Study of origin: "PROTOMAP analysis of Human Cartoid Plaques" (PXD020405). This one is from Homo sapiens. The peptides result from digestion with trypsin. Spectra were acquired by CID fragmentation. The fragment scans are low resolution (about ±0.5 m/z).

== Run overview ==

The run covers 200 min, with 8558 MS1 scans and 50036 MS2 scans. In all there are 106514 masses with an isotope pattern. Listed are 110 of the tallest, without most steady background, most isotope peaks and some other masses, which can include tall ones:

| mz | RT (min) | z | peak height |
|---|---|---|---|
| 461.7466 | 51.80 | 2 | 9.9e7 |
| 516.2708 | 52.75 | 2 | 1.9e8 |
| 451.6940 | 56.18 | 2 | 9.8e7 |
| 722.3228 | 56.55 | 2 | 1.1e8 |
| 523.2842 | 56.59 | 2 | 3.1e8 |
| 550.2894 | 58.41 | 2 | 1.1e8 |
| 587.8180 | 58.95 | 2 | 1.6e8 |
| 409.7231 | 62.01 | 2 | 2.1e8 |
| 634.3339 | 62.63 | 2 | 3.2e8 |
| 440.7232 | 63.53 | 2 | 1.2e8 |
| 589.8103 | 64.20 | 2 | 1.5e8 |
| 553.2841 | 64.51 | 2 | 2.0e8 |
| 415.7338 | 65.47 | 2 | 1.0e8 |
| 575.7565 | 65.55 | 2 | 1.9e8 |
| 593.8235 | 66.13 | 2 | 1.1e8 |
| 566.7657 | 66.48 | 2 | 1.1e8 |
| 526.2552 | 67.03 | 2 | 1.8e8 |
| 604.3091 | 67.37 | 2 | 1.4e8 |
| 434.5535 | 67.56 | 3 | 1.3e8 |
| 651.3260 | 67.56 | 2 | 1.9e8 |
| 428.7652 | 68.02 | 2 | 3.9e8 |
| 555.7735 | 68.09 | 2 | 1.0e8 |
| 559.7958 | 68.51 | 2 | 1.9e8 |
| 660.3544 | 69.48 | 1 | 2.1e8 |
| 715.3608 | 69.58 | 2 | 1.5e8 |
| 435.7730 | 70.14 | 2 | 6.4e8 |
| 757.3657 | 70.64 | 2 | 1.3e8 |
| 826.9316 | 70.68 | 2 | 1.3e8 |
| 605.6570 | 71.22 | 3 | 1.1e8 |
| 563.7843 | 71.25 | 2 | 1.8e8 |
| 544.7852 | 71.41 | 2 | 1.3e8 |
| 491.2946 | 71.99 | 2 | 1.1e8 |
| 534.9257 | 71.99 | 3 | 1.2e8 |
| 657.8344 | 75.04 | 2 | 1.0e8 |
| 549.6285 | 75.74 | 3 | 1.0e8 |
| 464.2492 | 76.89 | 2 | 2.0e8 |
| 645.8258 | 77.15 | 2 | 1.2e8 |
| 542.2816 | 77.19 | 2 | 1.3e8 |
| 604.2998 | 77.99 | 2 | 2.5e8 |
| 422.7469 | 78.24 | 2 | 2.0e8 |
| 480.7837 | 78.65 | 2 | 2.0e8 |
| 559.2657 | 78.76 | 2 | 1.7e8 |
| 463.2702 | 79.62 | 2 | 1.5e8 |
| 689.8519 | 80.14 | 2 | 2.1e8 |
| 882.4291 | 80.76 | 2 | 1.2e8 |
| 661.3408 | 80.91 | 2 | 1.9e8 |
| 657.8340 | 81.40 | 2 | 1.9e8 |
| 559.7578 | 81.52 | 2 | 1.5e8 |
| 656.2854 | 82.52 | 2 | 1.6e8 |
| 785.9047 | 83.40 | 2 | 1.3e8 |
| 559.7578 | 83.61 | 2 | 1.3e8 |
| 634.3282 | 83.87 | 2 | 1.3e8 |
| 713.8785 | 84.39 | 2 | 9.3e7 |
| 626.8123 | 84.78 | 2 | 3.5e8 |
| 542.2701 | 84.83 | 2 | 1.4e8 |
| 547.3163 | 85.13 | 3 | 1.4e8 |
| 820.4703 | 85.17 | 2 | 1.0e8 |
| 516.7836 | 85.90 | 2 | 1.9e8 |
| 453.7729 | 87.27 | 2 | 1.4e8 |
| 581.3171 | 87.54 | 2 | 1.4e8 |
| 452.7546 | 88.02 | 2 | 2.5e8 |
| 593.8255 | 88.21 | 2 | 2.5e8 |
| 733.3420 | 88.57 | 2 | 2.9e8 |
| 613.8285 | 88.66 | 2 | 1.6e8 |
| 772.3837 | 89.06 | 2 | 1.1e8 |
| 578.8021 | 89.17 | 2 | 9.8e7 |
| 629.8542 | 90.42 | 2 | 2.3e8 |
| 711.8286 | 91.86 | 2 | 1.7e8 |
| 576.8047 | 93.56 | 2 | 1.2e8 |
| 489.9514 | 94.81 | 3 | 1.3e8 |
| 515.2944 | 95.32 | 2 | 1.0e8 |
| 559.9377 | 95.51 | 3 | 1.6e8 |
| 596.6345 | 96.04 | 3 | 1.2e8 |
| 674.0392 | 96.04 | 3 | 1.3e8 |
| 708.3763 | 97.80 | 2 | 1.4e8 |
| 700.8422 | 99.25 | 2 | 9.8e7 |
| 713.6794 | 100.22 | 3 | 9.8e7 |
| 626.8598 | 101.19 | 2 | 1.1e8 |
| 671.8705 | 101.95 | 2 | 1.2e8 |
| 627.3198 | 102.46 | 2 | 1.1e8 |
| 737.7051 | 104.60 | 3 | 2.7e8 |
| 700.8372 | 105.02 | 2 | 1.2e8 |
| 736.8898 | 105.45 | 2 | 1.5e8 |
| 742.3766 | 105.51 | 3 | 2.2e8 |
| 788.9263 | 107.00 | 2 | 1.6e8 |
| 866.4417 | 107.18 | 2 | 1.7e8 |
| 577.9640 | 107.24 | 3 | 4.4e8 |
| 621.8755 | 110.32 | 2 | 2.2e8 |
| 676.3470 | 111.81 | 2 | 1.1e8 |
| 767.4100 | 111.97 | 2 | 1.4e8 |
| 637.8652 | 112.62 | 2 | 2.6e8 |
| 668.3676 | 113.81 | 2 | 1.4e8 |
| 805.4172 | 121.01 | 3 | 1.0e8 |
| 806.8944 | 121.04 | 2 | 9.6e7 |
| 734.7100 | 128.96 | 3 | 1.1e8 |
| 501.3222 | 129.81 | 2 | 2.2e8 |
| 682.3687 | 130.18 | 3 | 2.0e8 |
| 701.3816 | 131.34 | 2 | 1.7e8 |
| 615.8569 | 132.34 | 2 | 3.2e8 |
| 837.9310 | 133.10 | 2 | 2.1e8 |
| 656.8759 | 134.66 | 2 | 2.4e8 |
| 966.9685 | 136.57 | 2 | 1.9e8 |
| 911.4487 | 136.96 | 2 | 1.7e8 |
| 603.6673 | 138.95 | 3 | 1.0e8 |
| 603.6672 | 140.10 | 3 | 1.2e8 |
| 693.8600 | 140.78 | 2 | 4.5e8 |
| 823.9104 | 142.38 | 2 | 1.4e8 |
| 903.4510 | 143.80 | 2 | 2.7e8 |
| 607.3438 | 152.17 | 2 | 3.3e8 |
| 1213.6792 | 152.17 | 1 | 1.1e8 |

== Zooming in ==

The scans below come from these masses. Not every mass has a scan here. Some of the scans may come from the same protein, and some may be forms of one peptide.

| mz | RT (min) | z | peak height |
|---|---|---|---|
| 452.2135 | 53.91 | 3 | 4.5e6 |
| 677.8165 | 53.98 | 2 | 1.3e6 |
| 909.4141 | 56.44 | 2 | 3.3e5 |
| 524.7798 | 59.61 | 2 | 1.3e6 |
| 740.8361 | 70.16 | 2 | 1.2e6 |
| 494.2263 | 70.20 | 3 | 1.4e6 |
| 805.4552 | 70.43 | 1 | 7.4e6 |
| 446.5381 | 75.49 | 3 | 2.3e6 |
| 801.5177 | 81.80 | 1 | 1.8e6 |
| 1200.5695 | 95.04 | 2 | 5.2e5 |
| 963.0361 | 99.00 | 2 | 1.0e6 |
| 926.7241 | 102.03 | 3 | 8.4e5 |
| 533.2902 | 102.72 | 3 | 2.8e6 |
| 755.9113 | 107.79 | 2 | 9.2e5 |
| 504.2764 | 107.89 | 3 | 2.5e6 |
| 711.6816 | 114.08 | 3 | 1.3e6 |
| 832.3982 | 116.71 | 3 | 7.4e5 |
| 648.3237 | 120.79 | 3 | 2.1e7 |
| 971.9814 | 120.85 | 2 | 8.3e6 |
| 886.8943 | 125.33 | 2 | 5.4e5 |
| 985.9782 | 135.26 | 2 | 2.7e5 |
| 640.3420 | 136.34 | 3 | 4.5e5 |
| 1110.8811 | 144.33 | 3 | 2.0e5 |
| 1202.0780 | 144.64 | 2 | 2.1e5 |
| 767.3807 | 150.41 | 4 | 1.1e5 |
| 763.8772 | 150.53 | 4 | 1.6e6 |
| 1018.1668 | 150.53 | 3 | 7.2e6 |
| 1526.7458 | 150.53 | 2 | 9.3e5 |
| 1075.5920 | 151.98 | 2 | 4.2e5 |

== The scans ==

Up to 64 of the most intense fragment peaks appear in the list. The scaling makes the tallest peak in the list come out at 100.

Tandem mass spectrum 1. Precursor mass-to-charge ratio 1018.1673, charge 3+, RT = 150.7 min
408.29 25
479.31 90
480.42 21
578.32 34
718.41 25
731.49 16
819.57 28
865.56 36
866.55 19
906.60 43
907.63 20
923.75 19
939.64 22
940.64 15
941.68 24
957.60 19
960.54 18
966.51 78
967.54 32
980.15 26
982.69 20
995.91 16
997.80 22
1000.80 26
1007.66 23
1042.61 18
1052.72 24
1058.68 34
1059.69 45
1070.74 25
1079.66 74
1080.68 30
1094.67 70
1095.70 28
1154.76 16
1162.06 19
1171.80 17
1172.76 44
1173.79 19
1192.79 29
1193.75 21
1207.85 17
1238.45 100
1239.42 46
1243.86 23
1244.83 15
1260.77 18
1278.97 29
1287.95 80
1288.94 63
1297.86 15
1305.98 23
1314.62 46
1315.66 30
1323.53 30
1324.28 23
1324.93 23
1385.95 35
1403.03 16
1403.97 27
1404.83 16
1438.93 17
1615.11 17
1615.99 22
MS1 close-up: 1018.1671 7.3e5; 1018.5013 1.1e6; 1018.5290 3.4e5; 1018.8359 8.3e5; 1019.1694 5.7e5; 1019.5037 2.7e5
Peptide call: TEDSGLQTQVIAAATQC(cam)ALSTSQLVAC(cam)TK - 99%
Source protein: Talin-1 (TLN1, Q9Y490)
Peak identities:
y3 +C(cam)TK: 408.29
y4 +A: 479.31
y5 +V: 578.32
y7 +QL: 819.57
y8 +S: 906.60
y9 +T: 1007.66
y10 +S: 1094.67
y11 +L: 1207.85
y13 +C(cam)A: 1438.93
y19²⁺: 997.80
y22²⁺ +TQV: 1162.06
b7: 731.49
b9 +TQ: 960.54
b10 +V: 1059.69
b11 +I: 1172.76
b12 +A: 1243.86
b13 +A: 1314.62
b14 +A: 1385.95
b16 +TQ: 1615.11
b18²⁺ +C(cam)A: 923.75
b19²⁺ +L: 980.15
b24²⁺: 1238.45
b25²⁺ +V: 1287.95
b26²⁺ +A: 1323.53
y12-H2O: 1260.77
b10-NH3: 1042.61
b11-H2O: 1154.76
y12 or b25-H2O²⁺: 1278.97
y4 13C: 480.42
y8 13C: 907.63
y10 13C: 1095.70
b11 13C: 1173.79
b12 13C: 1244.83
b13 13C: 1315.66

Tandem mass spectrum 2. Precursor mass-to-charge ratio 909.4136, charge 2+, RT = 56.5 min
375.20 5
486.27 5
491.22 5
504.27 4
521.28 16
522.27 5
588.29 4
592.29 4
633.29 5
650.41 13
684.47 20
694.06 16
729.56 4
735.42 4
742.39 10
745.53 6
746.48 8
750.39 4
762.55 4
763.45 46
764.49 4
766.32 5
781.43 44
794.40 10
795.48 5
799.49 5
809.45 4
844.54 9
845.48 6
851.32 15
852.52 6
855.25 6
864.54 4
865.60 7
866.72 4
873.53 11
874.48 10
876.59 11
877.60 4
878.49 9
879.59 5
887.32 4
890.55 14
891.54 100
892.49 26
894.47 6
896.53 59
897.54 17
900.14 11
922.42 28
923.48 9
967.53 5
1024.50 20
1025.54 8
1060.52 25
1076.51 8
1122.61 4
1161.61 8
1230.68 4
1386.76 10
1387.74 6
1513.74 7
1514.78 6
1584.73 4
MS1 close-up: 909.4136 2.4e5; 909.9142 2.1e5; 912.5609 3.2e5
Peptide call: (fo)-ATC(cam)APQHGAPGPGPADASK - 65%; or AT(fo)C(cam)APQHGAPGPGPADASK - 20%
Source protein: Filamin-A (FLNA, P21333)
Peak identities (top candidate):
y5: 491.22
y6 +P: 588.29
y8 +PG: 742.39
y9 +G: 799.49
y10 +P: 896.53
y11 +A: 967.53
y12 +G: 1024.50
y13 +H: 1161.61
y15 +PQ: 1386.76
y15²⁺: 694.06
y16²⁺ +A: 729.56
y17²⁺ +C(cam): 809.45
b7: 794.40
b8 +G: 851.32
b9 +A: 922.42
b11 +PG: 1076.51
b13 +PG: 1230.68
b16 +PAD: 1513.74
b17 +A: 1584.73
y9-H2O: 781.43
y10-H2O: 878.49
a7: 766.32
a9: 894.47
b7 13C: 795.48
y10-H2O 13C: 879.59
y10 13C: 897.54
b9 13C: 923.48
y12 13C: 1025.54
y15 13C: 1387.74
b16 13C: 1514.78

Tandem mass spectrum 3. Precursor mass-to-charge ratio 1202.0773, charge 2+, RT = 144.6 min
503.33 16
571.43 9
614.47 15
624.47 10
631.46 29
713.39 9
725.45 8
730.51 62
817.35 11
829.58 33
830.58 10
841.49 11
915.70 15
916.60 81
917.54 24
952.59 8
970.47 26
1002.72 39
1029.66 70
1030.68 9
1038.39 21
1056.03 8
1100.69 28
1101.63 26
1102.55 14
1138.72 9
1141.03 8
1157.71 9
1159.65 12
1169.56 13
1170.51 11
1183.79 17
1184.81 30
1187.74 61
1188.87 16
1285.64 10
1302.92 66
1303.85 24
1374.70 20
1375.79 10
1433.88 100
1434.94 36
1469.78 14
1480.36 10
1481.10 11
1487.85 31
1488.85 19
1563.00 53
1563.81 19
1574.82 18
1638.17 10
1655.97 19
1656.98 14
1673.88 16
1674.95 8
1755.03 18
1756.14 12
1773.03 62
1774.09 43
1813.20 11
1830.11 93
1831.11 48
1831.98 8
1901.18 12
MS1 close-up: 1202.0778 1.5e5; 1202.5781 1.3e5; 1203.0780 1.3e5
Peptide call: AQE(me)AC(cam)GPLEMDSALSVVQNLEK - 80%
Source protein: Talin-1 (TLN1, Q9Y490), if the peptide is right
Peak identities:
y4: 503.33
y6 +VQ: 730.51
y7 +V: 829.58
y8 +S: 916.60
y9 +L: 1029.66
y10 +A: 1100.69
y11 +S: 1187.74
y12 +D: 1302.92
y13 +M: 1433.88
y14 +E: 1563.00
y16 +PL: 1773.03
y17 +G: 1830.11
y17²⁺: 915.70
b8: 841.49
b9 +E: 970.47
b13: 1374.70
b14 +L: 1487.85
b15 +S: 1574.82
b16 +V: 1673.88
b18 +VQ: 1901.18
b9-H2O: 952.59
b12-H2O: 1285.64
b14-H2O: 1469.78
b16-H2O: 1655.97
b6-NH3 or y5-NH3: 614.47
y5 or b6: 631.46
b17-H2O or y16-H2O: 1755.03
y7 13C: 830.58
y8 13C: 917.54
y9 13C: 1030.68
y11 13C: 1188.87
y12 13C: 1303.85
b13 13C: 1375.79
y13 13C: 1434.94
b14 13C: 1488.85
y14 13C: 1563.81
b16-H2O 13C: 1656.98
b16 13C: 1674.95
y16 13C: 1774.09
y17 13C: 1831.11

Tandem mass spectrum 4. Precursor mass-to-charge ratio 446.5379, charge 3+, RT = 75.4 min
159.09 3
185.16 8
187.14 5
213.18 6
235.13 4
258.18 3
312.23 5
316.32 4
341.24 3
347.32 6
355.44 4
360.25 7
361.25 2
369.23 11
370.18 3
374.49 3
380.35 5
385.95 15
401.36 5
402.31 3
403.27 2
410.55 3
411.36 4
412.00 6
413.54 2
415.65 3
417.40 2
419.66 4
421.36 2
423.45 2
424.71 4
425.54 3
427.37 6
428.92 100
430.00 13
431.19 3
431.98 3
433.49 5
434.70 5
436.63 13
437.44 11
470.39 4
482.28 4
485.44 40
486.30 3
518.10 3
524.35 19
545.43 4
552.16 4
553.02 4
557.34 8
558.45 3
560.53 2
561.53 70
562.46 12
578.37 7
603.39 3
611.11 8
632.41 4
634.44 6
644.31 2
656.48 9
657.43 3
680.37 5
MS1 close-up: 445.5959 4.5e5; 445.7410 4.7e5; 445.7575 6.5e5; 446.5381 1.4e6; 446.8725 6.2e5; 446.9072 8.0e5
Peptide call: (pyro)-QAWLYHEDHR - 90%
Source protein: Stabilin-1 (STAB1, Q9NY15)
Peak identities:
y2 +HR: 312.23
y3 +D: 427.37
y6²⁺ +YHE: 428.92
y7²⁺ +L: 485.44
y8³⁺ +W: 385.95
b3 +(pyro)-QAW: 369.23
b4 +L: 482.28
Imm-W: 159.09
b3 13C: 370.18

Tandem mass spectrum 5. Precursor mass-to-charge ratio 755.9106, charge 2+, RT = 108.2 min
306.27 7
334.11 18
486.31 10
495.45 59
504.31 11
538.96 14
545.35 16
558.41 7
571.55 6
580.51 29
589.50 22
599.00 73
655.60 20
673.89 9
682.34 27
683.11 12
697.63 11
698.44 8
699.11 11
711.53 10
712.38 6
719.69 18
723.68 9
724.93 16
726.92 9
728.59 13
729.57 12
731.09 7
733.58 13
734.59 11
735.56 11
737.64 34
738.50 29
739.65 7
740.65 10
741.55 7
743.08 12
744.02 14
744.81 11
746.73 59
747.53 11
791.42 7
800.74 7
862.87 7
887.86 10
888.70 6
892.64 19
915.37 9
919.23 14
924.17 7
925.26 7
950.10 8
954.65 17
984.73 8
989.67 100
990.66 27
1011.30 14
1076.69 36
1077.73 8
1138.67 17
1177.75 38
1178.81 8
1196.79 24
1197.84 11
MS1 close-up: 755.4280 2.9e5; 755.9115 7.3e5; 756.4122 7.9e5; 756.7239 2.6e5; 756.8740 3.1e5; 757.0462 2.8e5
Peptide call: FWTSPPLHSLGLR - 99%
Source protein: Stabilin-1 (STAB1, Q9NY15)
Peak identities:
y5: 545.35
y8 +PLH: 892.64
y9 +P: 989.67
y9²⁺: 495.45
y10 +S: 1076.69
y10²⁺: 538.96
y11 +T: 1177.75
y11²⁺: 589.50
b2 +FW: 334.11
b4-H2O: 504.31
a2: 306.27
a10: 1138.67
y6 or y12²⁺: 682.34
precursor-H2O²⁺: 746.73
y9 13C: 990.66
y10 13C: 1077.73
y11 13C: 1178.81

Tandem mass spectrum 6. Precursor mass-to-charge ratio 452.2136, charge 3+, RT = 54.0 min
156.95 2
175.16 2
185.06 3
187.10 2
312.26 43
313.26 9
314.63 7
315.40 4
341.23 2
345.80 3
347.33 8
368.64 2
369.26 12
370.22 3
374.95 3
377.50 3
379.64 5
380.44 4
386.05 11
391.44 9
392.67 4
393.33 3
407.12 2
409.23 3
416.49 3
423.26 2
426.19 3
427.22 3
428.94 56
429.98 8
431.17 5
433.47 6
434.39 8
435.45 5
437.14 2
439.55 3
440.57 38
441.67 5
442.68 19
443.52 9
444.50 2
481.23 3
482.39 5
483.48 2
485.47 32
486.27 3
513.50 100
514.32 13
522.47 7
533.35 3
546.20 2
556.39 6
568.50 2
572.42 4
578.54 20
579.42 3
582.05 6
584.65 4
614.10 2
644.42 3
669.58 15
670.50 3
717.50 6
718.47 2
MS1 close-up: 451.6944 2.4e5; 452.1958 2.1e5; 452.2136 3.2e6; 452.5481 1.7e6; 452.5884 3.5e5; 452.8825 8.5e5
Compared with scan 4, this peptide measures about 17.03 Da heavier. Shared peaks include scan 4's y2, y6²⁺ and y7²⁺.
Peptide call: QAWLYHEDHR - 99%
Source protein: Stabilin-1 (STAB1, Q9NY15)
Peak identities:
y1 +R: 175.16
y2 +H: 312.26
y4 +ED: 556.39
y6²⁺ +YH: 428.94
y7²⁺ +L: 485.47
y8²⁺ +W: 578.54
b3-NH3: 369.26
b6-H2O²⁺: 391.44
b8-H2O²⁺: 513.50
b3 or y8³⁺: 386.05
b3-NH3 13C: 370.22

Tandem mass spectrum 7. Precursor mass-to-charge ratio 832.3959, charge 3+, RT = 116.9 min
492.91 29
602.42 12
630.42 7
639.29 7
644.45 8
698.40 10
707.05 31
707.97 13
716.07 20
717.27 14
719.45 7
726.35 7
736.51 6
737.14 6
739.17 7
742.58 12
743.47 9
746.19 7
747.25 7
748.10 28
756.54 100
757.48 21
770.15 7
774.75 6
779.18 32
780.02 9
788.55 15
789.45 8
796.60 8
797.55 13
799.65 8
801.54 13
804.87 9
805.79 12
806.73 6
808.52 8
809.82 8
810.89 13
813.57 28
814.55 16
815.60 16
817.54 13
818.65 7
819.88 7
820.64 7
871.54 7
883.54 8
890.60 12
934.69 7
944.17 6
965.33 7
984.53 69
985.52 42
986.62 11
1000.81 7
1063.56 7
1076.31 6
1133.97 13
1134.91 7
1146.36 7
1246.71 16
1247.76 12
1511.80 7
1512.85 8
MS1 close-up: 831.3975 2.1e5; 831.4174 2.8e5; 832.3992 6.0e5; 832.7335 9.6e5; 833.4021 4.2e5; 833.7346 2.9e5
Peptide call: FNEEHIPDSPFVVPVAS(fo)PSGDAR - 20%; or FNEEHIPDSPFVVPVASPS(fo)GDAR - 15%
Source protein: Filamin-A (FLNA, P21333), if the peptide is right
Peak identities (top candidate):
y6: 602.42
y8 +AS(fo): 788.55
y10 +PV: 984.53
y10²⁺: 492.91
b12²⁺: 707.05
b13 +V: 1511.80
b13²⁺: 756.54
b14²⁺ +P: 804.87
b5-H2O: 639.29
y8 13C: 789.45
y10 13C: 985.52
b13 13C: 1512.85

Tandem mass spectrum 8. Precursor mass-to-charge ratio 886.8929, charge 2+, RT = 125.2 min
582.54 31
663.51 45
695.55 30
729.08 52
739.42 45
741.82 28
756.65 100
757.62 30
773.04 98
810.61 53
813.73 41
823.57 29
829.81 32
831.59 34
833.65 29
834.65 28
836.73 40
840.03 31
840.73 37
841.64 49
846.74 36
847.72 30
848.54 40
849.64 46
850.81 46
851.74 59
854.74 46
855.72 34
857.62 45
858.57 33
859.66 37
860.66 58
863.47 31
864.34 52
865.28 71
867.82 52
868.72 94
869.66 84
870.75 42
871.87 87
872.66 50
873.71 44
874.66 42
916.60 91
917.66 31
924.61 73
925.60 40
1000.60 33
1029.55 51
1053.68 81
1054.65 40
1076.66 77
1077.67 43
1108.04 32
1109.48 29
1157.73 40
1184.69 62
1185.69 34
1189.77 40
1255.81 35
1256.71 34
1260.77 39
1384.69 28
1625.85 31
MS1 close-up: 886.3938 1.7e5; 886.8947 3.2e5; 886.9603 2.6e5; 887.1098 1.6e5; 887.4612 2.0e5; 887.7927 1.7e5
Peptide call: NLC(cam)EAMENFM(ox)QQLK selected as M+1 - 99%
Source protein: C4b-binding protein beta chain (C4BPB, P20851)
Peak identities:
y5: 663.51
y6 +F: 810.61
y7 +N: 924.61
y8 +E: 1053.68
y9 +M: 1184.69
y10 +A: 1255.81
y12²⁺ +C(cam)E: 773.04
b7: 848.54
b9 +NF: 1109.48
b13: 1625.85
b11 or y11: 1384.69
y7 13C: 925.60
y8 13C: 1054.65
y9 13C: 1185.69

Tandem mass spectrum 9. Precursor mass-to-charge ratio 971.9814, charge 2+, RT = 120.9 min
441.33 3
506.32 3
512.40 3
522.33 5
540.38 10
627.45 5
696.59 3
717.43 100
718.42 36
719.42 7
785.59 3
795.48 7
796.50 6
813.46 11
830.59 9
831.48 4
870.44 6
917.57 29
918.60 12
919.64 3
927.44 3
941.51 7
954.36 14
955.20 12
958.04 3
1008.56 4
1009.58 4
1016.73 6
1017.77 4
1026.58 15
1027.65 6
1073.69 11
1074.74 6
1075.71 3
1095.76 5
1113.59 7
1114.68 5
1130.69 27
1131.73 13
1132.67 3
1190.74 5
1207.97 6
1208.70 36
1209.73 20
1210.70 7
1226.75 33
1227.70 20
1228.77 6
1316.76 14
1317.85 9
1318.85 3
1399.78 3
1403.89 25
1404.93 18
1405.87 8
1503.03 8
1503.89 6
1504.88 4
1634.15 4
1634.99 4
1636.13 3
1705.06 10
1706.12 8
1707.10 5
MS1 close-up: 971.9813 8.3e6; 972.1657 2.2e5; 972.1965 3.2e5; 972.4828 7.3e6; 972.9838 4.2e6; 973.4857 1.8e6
Peptide call: HTAMVSWGGVSIPNSPFR - 99%
Source protein: Filamin-A (FLNA, P21333)
Peak identities:
y4: 506.32
y6 +PN: 717.43
y7 +I: 830.59
y8 +S: 917.57
y9 +V: 1016.73
y10 +G: 1073.69
y11 +G: 1130.69
y12 +W: 1316.76
y13 +S: 1403.89
y14 +V: 1503.03
y16 +AM: 1705.06
b4: 441.33
b5 +V: 540.38
b6 +S: 627.45
b7 +W: 813.46
b8 +G: 870.44
b9 +G: 927.44
b10 +V: 1026.58
b11 +S: 1113.59
b12 +I: 1226.75
b5-H2O: 522.33
b7-H2O: 795.48
b10-H2O: 1008.56
b11-H2O: 1095.76
b12-H2O: 1208.70
a5: 512.40
a7: 785.59
y6 13C: 718.42
y7 13C: 831.48
y8 13C: 918.60
y9 13C: 1017.77
b10 13C: 1027.65
y10 13C: 1074.74
b11 13C: 1114.68
y11 13C: 1131.73
b12-H2O 13C: 1209.73
b12 13C: 1227.70
y12 13C: 1317.85
y13 13C: 1404.93
y14 13C: 1503.89
y16 13C: 1706.12

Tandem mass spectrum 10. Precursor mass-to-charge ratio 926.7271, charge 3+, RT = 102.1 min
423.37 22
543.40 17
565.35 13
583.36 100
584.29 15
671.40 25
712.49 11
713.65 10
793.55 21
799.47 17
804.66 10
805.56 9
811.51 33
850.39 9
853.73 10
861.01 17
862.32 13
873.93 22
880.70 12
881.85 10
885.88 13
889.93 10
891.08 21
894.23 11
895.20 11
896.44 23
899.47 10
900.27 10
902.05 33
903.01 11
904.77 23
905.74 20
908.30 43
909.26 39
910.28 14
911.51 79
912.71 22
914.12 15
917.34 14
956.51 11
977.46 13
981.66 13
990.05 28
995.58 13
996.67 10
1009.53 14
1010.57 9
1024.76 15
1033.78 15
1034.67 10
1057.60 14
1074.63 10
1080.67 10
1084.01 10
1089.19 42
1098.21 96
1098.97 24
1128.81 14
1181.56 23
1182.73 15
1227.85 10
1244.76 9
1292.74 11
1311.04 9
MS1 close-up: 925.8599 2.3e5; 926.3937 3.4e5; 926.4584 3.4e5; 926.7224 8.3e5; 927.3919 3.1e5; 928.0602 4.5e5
Peptide call: C(cam)EC(cam)HAGYVGDGLQC(cam)LEESEPPVDR selected as M+1 - 85%
Source protein: Stabilin-1 (STAB1, Q9NY15)
Peak identities:
y5: 583.36
y6 +E: 712.49
y7 +S: 799.47
y9 +EE: 1057.60
b8: 977.46
b14²⁺: 804.66
b15²⁺ +L: 861.01
b17²⁺ +EE: 990.05
b18²⁺ +S: 1033.78
b19²⁺ +E: 1098.21
y5-H2O: 565.35
b19-H2O²⁺: 1089.19
y22²⁺ or b22²⁺: 1244.76
y5 13C: 584.29

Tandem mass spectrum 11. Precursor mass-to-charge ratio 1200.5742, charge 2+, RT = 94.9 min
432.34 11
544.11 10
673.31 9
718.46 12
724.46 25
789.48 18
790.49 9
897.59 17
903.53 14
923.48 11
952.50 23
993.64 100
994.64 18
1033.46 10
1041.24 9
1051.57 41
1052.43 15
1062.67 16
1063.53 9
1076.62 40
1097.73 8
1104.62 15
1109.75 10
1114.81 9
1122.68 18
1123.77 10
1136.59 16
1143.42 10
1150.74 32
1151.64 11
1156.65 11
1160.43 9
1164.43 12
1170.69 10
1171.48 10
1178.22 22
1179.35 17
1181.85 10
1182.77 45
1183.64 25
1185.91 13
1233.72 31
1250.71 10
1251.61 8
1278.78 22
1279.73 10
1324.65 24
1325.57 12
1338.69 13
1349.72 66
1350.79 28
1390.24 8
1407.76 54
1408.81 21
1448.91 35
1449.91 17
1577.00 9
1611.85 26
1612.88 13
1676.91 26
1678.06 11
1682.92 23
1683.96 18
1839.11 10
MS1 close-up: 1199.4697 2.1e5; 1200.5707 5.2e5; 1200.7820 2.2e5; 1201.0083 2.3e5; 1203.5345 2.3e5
Peptide call: KD(me)GSC(cam)GVAYVVQEPGDYEVSVK - 35%
Source protein: Filamin-A (FLNA, P21333), if the peptide is right
Peak identities:
y4: 432.34
y6 +YE: 724.46
y9 +PGD: 993.64
y10 +E: 1122.68
y11 +Q: 1250.71
y12 +V: 1349.72
y13 +V: 1448.91
y14 +Y: 1611.85
y15 +A: 1682.92
y17 +GV: 1839.11
y21²⁺: 1136.59
b7: 718.46
b8 +A: 789.48
b9 +Y: 952.50
b10 +V: 1051.57
b11 +V: 1150.74
b12 +Q: 1278.78
b13 +E: 1407.76
b16 +PGD: 1676.91
y10-H2O: 1104.62
b8 13C: 790.49
y9 13C: 994.64
b10 13C: 1052.43
y10 13C: 1123.77
b11 13C: 1151.64
y11 13C: 1251.61
b12 13C: 1279.73
y12 13C: 1350.79
b13 13C: 1408.81
y13 13C: 1449.91
y14 13C: 1612.88
b16 13C: 1678.06
y15 13C: 1683.96

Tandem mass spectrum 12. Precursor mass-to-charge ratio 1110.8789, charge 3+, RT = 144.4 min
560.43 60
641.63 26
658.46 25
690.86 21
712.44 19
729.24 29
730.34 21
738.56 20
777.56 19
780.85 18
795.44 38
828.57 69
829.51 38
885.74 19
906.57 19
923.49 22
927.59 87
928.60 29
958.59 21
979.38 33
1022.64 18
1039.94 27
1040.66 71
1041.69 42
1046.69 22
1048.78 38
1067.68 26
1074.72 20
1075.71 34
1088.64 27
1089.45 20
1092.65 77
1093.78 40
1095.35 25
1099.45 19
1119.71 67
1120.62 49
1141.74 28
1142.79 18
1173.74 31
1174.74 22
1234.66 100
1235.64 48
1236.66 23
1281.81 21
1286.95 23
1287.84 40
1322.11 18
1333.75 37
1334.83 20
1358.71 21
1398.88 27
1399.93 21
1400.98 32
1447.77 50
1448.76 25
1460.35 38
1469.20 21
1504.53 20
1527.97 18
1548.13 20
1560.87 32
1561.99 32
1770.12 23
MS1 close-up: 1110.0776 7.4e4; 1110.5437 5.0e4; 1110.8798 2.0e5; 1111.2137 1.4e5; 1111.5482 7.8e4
Peptide call: REEEANVVLTGTVEEILNVDPVQHTYSC(cam)K selected as M+1 - 55%; or REEEANVVLTGTVEEILN(deam)VDPVQHTYSC(cam)K - 5%
Source protein: Agrin (AGRN, O00468), if the peptide is right
Peak identities (top candidate):
y5: 658.46
y6 +H: 795.44
y7 +Q: 923.49
y9 +PV: 1119.71
y9²⁺: 560.43
y10 +D: 1234.66
y11 +V: 1333.75
y12 +N: 1447.77
y13 +L: 1560.87
y19²⁺: 1095.35
b7: 828.57
b8 +V: 927.59
b9 +L: 1040.66
b10 +T: 1141.74
b13 +GTV: 1398.88
b14 +E: 1527.97
b16 +EI: 1770.12
b16²⁺: 885.74
b19²⁺ +LNV: 1048.78
b26²⁺: 1469.20
b6-NH3: 712.44
b12-H2O: 1281.81
y8 or b9-H2O: 1022.64
b7 13C: 829.51
b8 13C: 928.60
b9 13C: 1041.69
y9 13C: 1120.62
b10 13C: 1142.79
y10 13C: 1235.64
y11 13C: 1334.83
b13 13C: 1399.93
y12 13C: 1448.76
y13 13C: 1561.99

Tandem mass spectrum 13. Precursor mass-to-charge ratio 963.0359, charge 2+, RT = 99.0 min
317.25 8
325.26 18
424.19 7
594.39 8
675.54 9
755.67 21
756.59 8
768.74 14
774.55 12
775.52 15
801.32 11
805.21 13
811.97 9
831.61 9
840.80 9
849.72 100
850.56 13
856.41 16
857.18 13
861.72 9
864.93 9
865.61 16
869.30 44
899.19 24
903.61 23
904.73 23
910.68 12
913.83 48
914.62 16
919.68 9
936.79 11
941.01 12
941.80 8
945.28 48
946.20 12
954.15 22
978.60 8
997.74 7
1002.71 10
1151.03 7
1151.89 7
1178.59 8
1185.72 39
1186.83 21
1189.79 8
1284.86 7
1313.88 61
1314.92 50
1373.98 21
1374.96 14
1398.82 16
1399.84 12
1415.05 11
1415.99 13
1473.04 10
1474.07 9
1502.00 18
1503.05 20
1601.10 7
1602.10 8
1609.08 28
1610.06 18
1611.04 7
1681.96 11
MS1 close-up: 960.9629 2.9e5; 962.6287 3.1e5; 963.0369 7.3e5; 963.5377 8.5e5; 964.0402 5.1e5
Peptide call: VPQVSTPTLVEVS(fo)RSLGK - 45%; or VPQVSTPTLVEVSRS(fo)LGK - 45%
Source protein: Albumin (ALB, P02769, Bos taurus), a common contaminant
Peak identities (top candidate):
y3 +LGK: 317.25
y6 +S(fo)RS: 675.54
y7 +V: 774.55
y8 +E: 903.61
y9 +V: 1002.71
y12 +PTL: 1313.88
y13 +T: 1415.05
y14 +S: 1502.00
y15 +V: 1601.10
y15²⁺: 801.32
y17²⁺ +PQ: 913.83
b3 +VPQ: 325.26
b4 +V: 424.19
b15: 1609.08
b15²⁺: 805.21
b16²⁺ +L: 861.72
b6-H2O: 594.39
precursor-H2O²⁺: 954.15
y12 13C: 1314.92
y14 13C: 1503.05
y15 13C: 1602.10
b15 13C: 1610.06

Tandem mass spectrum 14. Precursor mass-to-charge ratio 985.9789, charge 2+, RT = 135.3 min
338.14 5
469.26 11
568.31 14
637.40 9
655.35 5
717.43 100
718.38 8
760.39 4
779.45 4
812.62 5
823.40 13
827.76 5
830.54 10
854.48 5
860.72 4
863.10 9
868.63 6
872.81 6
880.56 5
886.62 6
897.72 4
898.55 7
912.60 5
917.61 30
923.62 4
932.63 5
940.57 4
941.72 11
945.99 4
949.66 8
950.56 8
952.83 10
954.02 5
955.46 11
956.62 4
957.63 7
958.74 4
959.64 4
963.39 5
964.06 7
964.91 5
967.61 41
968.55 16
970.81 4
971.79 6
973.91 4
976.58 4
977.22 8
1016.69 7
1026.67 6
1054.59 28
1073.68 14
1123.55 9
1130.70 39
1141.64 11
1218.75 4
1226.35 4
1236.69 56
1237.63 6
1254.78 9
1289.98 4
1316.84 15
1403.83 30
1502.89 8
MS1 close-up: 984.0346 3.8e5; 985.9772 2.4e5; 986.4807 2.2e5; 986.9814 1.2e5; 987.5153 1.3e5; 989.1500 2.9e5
Compared with scan 9, this peptide measures about 27.99 Da heavier. Recurring here: that scan's y7, y8, y9, y10, y11, y12, y13 and y14. Moved by the same mass: scan 9's b4 to 469.26, b5 to 568.31, b6 to 655.35, b8 to 898.55, b9 to 955.46.
Peptide call: (fo)-HTAMVSWGGVSIPNSPFR - 65%; or HT(fo)AMVSWGGVSIPNSPFR - 15%
Source protein: Filamin-A (FLNA, P21333), if the peptide is right
Peak identities (top candidate):
y6: 717.43
y7 +I: 830.54
y8 +S: 917.61
y9 +V: 1016.69
y10 +G: 1073.68
y11 +G: 1130.70
y12 +W: 1316.84
y13 +S: 1403.83
y14 +V: 1502.89
b3 +(fo)-HTA: 338.14
b4 +M: 469.26
b5 +V: 568.31
b6 +S: 655.35
b8 +WG: 898.55
b9 +G: 955.46
b10 +V: 1054.59
b11 +S: 1141.64
b12 +I: 1254.78
y7-H2O: 812.62
b6-H2O: 637.40
b7-H2O: 823.40
b8-H2O: 880.56
b11-H2O: 1123.55
b12-H2O: 1236.69
a10: 1026.67
precursor-H2O²⁺: 977.22
y6 13C: 718.38
b9 13C: 956.62
b12-H2O 13C: 1237.63

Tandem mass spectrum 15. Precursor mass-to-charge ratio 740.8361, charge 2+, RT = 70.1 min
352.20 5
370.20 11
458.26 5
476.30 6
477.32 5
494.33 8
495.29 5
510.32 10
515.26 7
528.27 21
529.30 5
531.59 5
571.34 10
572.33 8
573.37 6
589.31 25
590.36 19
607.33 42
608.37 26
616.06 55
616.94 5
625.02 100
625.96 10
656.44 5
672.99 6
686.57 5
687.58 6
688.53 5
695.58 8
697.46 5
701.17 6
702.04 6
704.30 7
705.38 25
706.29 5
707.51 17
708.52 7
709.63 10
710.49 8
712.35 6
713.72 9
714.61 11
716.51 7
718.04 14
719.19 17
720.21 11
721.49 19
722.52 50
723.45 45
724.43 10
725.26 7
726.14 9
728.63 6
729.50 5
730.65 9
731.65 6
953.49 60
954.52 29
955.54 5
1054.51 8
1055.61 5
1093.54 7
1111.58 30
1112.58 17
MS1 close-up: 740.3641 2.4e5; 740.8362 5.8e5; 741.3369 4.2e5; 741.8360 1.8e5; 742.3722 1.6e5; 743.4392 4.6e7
Peptide call: TMHGTPISFSC(cam)SR - 90%
Source protein: Stabilin-1 (STAB1, Q9NY15)
Peak identities:
y5: 656.44
y8 +PIS: 953.49
y9 +T: 1054.51
y10 +G: 1111.58
y11²⁺ +H: 625.02
b3 +TMH: 370.20
b5 +GT: 528.27
y10-H2O: 1093.54
y11-H2O²⁺: 616.06
b3-H2O: 352.20
b5-H2O: 510.32
b6-H2O: 607.33
b5 13C: 529.30
y9 13C: 1055.61
y10 13C: 1112.58

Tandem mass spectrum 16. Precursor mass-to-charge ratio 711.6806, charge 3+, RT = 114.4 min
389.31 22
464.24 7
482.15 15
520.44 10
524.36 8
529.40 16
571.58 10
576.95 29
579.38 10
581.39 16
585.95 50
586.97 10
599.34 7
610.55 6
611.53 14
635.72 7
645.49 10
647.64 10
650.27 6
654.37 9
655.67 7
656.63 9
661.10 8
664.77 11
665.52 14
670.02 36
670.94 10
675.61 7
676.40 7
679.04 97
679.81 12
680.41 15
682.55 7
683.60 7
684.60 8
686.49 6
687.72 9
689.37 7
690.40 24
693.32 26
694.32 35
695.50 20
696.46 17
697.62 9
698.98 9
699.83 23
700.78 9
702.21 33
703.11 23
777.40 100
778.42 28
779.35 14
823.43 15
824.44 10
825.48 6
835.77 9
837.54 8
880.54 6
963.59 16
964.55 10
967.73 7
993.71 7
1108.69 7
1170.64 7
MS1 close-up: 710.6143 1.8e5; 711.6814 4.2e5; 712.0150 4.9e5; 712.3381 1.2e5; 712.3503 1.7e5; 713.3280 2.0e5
Peptide call: EASHRPFTMLWPTDAAFR - 90%
Source protein: Stabilin-1 (STAB1, Q9NY15)
Peak identities:
y5: 579.38
y6 +T: 680.41
y7 +P: 777.40
y7²⁺: 389.31
y8 +W: 963.59
b5: 581.39
b9²⁺: 529.40
b10 +L: 1170.64
b10²⁺: 585.95
b11²⁺ +W: 679.04
b14²⁺ +PTD: 835.77
y17-H2O²⁺: 993.71
b9-H2O²⁺: 520.44
b10-H2O²⁺: 576.95
b11-H2O²⁺: 670.02
y7 13C: 778.42
y8 13C: 964.55

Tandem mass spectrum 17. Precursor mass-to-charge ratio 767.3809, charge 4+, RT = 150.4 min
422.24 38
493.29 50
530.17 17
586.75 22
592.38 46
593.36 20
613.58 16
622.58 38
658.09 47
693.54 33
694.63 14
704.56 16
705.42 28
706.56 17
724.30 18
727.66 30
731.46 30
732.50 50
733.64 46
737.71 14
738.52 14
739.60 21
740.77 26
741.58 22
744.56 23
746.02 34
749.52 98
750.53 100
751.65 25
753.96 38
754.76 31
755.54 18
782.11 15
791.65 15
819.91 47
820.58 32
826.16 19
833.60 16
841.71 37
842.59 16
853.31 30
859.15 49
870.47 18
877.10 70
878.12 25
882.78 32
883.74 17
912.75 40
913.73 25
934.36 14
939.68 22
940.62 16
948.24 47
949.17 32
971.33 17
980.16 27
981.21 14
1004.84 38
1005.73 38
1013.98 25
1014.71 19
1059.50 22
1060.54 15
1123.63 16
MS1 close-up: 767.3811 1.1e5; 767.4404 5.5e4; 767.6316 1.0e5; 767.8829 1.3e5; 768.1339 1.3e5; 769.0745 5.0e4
Peptide call: TEDSGLQTQVIAAATQC(cam)ALSTSQLVAC(pam)TK - 40%
Source protein: Talin-1 (TLN1, Q9Y490), if the peptide is right
Peak identities:
y3 +C(pam)TK: 422.24
y4 +A: 493.29
y5 +V: 592.38
y6 +L: 705.42
y7 +Q: 833.60
y15²⁺: 841.71
y16²⁺ +A: 877.10
y17²⁺ +A: 912.75
y18²⁺ +A: 948.24
y19²⁺ +I: 1004.84
b7: 731.46
b10 +TQV: 1059.50
b14²⁺: 693.54
b19²⁺: 980.16
b20-H2O²⁺: 1014.71
y5 13C: 593.36
b10 13C: 1060.54

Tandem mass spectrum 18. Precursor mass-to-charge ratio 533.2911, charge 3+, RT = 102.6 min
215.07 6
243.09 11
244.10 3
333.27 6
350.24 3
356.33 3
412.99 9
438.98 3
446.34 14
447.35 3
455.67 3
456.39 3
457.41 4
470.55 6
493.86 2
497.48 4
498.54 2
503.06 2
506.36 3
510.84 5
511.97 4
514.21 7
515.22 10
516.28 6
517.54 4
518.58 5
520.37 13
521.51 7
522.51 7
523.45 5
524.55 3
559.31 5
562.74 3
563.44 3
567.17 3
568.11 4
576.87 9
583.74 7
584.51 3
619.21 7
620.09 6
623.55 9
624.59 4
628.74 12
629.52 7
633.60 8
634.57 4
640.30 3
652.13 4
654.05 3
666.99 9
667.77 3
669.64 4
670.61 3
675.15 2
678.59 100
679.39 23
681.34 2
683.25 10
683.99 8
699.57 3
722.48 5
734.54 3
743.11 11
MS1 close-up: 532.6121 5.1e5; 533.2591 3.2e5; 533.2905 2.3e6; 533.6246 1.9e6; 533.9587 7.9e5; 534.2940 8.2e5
Peptide call: LEVNKYQ(deam)YLLTGR - 55%; or LEVN(deam)KYQYLLTGR - 45%
Source protein: Metalloproteinase inhibitor 3 (TIMP3, P35625)
Peak identities (top candidate):
y3 +TGR: 333.27
y4 +L: 446.34
y5 +L: 559.31
y6 +Y: 722.48
y10²⁺: 628.74
y11²⁺ +V: 678.59
y12²⁺ +E: 743.11
b2 +LE: 243.09
b4 +VN: 456.39
b8²⁺: 520.37
b9²⁺ +L: 576.87
y4 13C: 447.35

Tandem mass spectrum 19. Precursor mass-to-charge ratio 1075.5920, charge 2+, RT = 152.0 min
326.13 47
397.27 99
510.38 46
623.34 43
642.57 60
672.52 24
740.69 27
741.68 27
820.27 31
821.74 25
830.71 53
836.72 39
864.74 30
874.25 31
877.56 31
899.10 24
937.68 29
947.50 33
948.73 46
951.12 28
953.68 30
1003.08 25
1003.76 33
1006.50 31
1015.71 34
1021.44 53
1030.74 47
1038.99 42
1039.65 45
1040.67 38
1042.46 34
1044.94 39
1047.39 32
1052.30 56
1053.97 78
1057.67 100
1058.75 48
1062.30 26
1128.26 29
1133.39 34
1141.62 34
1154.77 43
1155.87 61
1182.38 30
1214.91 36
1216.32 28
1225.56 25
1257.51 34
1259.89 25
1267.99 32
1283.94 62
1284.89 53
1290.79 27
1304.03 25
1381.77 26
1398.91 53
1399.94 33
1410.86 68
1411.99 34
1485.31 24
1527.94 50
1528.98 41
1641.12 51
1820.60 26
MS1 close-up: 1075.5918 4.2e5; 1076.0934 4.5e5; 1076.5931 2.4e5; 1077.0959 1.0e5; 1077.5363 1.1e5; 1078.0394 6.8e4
Peptide call: (fo)-LLAALLEDEGGSGRPLLQAAK - 90%
Source protein: Talin-1 (TLN1, Q9Y490)
Peak identities:
y7: 740.69
y9 +GR: 953.68
y12 +GGS: 1154.77
y13 +E: 1283.94
y13²⁺: 642.57
y14 +D: 1398.91
y15 +E: 1527.94
y16 +L: 1641.12
y17²⁺ +L: 877.56
y19²⁺ +AA: 948.73
b3 +(fo)-LLA: 326.13
b4 +A: 397.27
b5 +L: 510.38
b6 +L: 623.34
b14: 1410.86
y14-NH3: 1381.77
y13 13C: 1284.89
y14 13C: 1399.94
b14 13C: 1411.99
y15 13C: 1528.98

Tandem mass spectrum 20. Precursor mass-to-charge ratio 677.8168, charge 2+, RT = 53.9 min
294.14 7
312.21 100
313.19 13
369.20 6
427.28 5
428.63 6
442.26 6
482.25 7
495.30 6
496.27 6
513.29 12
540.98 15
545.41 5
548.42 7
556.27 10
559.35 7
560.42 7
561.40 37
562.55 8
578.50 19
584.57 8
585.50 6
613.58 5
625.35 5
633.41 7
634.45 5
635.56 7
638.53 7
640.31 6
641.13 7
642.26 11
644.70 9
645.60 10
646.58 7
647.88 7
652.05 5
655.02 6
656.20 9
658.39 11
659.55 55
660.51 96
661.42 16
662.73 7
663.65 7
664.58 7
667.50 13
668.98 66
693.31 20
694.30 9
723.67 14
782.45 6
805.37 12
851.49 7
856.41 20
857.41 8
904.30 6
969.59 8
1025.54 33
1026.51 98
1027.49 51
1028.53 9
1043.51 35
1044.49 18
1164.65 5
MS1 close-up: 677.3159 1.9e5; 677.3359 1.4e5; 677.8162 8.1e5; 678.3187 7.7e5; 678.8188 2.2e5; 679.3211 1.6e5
The same neutral mass as scan 6, in a different charge state and at about the same time. Recurring here: that scan's y2, y4 and y8²⁺.
Peptide call: QAWLYHEDHR - 99%
Source protein: Stabilin-1 (STAB1, Q9NY15)
Peak identities:
y2 +HR: 312.21
y3 +D: 427.28
y4 +E: 556.27
y5 +H: 693.31
y6 +Y: 856.41
y7 +L: 969.59
y8²⁺ +W: 578.50
b8: 1043.51
y2-H2O: 294.14
b3-NH3: 369.20
b4-NH3: 482.25
b6-NH3: 782.45
b8-H2O: 1025.54
b8-NH3: 1026.51
precursor-H2O²⁺: 668.98
y5 13C: 694.30
y6 13C: 857.41
b8-NH3 13C: 1027.49
b8 13C: 1044.49

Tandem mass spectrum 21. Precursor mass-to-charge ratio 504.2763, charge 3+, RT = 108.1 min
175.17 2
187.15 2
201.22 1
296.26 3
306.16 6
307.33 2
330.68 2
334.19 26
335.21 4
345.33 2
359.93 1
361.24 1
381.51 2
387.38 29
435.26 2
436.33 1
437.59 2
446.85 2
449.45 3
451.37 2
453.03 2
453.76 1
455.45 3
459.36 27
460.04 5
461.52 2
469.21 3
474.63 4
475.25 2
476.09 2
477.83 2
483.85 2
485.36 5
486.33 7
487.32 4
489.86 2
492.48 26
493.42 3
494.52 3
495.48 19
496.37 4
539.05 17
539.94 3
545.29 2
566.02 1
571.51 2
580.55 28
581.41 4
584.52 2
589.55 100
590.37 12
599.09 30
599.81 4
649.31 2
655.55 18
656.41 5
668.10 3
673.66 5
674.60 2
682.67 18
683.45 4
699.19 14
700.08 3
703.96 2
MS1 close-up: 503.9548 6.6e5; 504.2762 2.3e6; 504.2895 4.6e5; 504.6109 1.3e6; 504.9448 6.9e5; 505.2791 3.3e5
Same neutral mass as scan 5, in a different charge state and at about the same time. Shared peaks include scan 5's b2, y5, y9²⁺, y10²⁺ and y11²⁺.
Peptide call: FWTSPPLHSLGLR - 99%
Source protein: Stabilin-1 (STAB1, Q9NY15)
Peak identities:
y1 +R: 175.17
y5: 545.29
y9²⁺: 495.48
y10²⁺ +S: 539.05
y11²⁺ +T: 589.55
y12²⁺ +W: 682.67
b2 +FW: 334.19
b3 +T: 435.26
y11-H2O²⁺: 580.55
a2: 306.16

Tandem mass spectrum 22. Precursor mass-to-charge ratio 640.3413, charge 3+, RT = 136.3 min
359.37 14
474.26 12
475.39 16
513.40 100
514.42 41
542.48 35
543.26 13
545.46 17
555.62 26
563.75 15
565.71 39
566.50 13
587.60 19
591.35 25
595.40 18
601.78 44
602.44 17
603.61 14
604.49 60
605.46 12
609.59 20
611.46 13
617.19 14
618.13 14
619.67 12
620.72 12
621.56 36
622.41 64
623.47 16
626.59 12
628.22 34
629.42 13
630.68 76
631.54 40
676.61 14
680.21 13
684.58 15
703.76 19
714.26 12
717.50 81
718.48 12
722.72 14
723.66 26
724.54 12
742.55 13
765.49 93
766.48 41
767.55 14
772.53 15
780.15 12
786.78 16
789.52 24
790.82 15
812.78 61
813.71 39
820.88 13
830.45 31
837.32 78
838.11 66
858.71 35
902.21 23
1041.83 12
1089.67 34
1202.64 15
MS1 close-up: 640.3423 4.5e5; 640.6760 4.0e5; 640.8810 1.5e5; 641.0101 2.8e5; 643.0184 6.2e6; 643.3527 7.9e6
Peptide call: VGLNELYN(deam)GQILETIGGK - 80%; or VGLNELYNGQ(deam)ILETIGGK - 5%
Source protein: Periostin (POSTN, Q15063)
Peak identities (top candidate):
y5: 475.39
y6 +E: 604.49
y7 +L: 717.50
y7²⁺: 359.37
y11²⁺: 565.71
b5: 513.40
b6 +L: 626.59
b7 +Y: 789.52
b10 +N(deam)GQ: 1089.67
b10²⁺: 545.46
b11 +I: 1202.64
b11²⁺: 601.78
b16²⁺: 858.71
b7-NH3: 772.53
b5 13C: 514.42
y6 13C: 605.46
y7 13C: 718.48

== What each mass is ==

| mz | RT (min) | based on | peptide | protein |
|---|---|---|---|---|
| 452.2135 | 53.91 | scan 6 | QAWLYHEDHR | STAB1 |
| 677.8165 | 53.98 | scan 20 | QAWLYHEDHR | STAB1 |
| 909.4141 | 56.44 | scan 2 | (fo)-ATC(cam)APQHGAPGPGPADASK (site uncertain) | FLNA |
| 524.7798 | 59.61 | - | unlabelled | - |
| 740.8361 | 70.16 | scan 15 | TMHGTPISFSC(cam)SR | STAB1 |
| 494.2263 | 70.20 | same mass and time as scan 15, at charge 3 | TMHGTPISFSC(cam)SR | STAB1 |
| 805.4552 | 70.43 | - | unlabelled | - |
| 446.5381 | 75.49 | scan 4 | (pyro)-QAWLYHEDHR | STAB1 |
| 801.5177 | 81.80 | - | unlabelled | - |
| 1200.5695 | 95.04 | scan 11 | KD(me)GSC(cam)GVAYVVQEPGDYEVSVK (only a guess) | FLNA, if the peptide is right |
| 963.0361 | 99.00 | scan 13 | VPQVSTPTLVEVS(fo)RSLGK (site uncertain) | ALB of Bos taurus, a contaminant |
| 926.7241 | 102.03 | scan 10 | C(cam)EC(cam)HAGYVGDGLQC(cam)LEESEPPVDR selected as M+1 | STAB1 |
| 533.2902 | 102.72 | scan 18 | LEVNKYQ(deam)YLLTGR (site uncertain) | TIMP3 |
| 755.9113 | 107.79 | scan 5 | FWTSPPLHSLGLR | STAB1 |
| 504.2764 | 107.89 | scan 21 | FWTSPPLHSLGLR | STAB1 |
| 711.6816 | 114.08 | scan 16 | EASHRPFTMLWPTDAAFR | STAB1 |
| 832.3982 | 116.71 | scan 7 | FNEEHIPDSPFVVPVAS(fo)PSGDAR (only a guess) | FLNA, if the peptide is right |
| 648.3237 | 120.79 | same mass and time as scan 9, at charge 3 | HTAMVSWGGVSIPNSPFR | FLNA |
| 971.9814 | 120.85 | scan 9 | HTAMVSWGGVSIPNSPFR | FLNA |
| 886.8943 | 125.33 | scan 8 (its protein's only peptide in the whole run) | NLC(cam)EAMENFM(ox)QQLK selected as M+1 | C4BPB (rests on one peptide) |
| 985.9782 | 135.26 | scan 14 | (fo)-HTAMVSWGGVSIPNSPFR (uncertain) | FLNA, if the peptide is right |
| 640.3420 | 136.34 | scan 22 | VGLNELYN(deam)GQILETIGGK (site uncertain) | POSTN |
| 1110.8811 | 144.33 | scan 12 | REEEANVVLTGTVEEILNVDPVQHTYSC(cam)K selected as M+1 (uncertain) | AGRN, if the peptide is right |
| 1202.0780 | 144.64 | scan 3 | AQE(me)AC(cam)GPLEMDSALSVVQNLEK (uncertain) | TLN1, if the peptide is right |
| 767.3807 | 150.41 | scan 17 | TEDSGLQTQVIAAATQC(cam)ALSTSQLVAC(pam)TK (only a guess) | TLN1, if the peptide is right |
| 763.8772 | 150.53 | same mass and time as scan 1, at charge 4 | TEDSGLQTQVIAAATQC(cam)ALSTSQLVAC(cam)TK | TLN1 |
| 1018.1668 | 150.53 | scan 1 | TEDSGLQTQVIAAATQC(cam)ALSTSQLVAC(cam)TK | TLN1 |
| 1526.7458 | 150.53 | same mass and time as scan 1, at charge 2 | TEDSGLQTQVIAAATQC(cam)ALSTSQLVAC(cam)TK | TLN1 |
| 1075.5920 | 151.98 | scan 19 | (fo)-LLAALLEDEGGSGRPLLQAAK | TLN1 |

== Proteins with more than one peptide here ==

- Scans 1 and 19: 2 peptides of Talin-1 (TLN1, Q9Y490). These scans cover residues 593-613 and 693-721 of its 2541 residues. Scans 3 and 17 may belong here too.
- Scans 2 and 9: 2 peptides of Filamin-A (FLNA, P21333). These scans cover residues 743-760 and 2541-2559 of its 2647 residues. Scans 7, 11 and 14 may belong here too.
- Scans 4, 5, 6, 10, 15, 16, 20 and 21: 5 peptides of Stabilin-1 (STAB1, Q9NY15). These scans cover residues 1755-1772, 1779-1788, 1818-1830, 1915-1927 and 2160-2183 of its 2570 residues.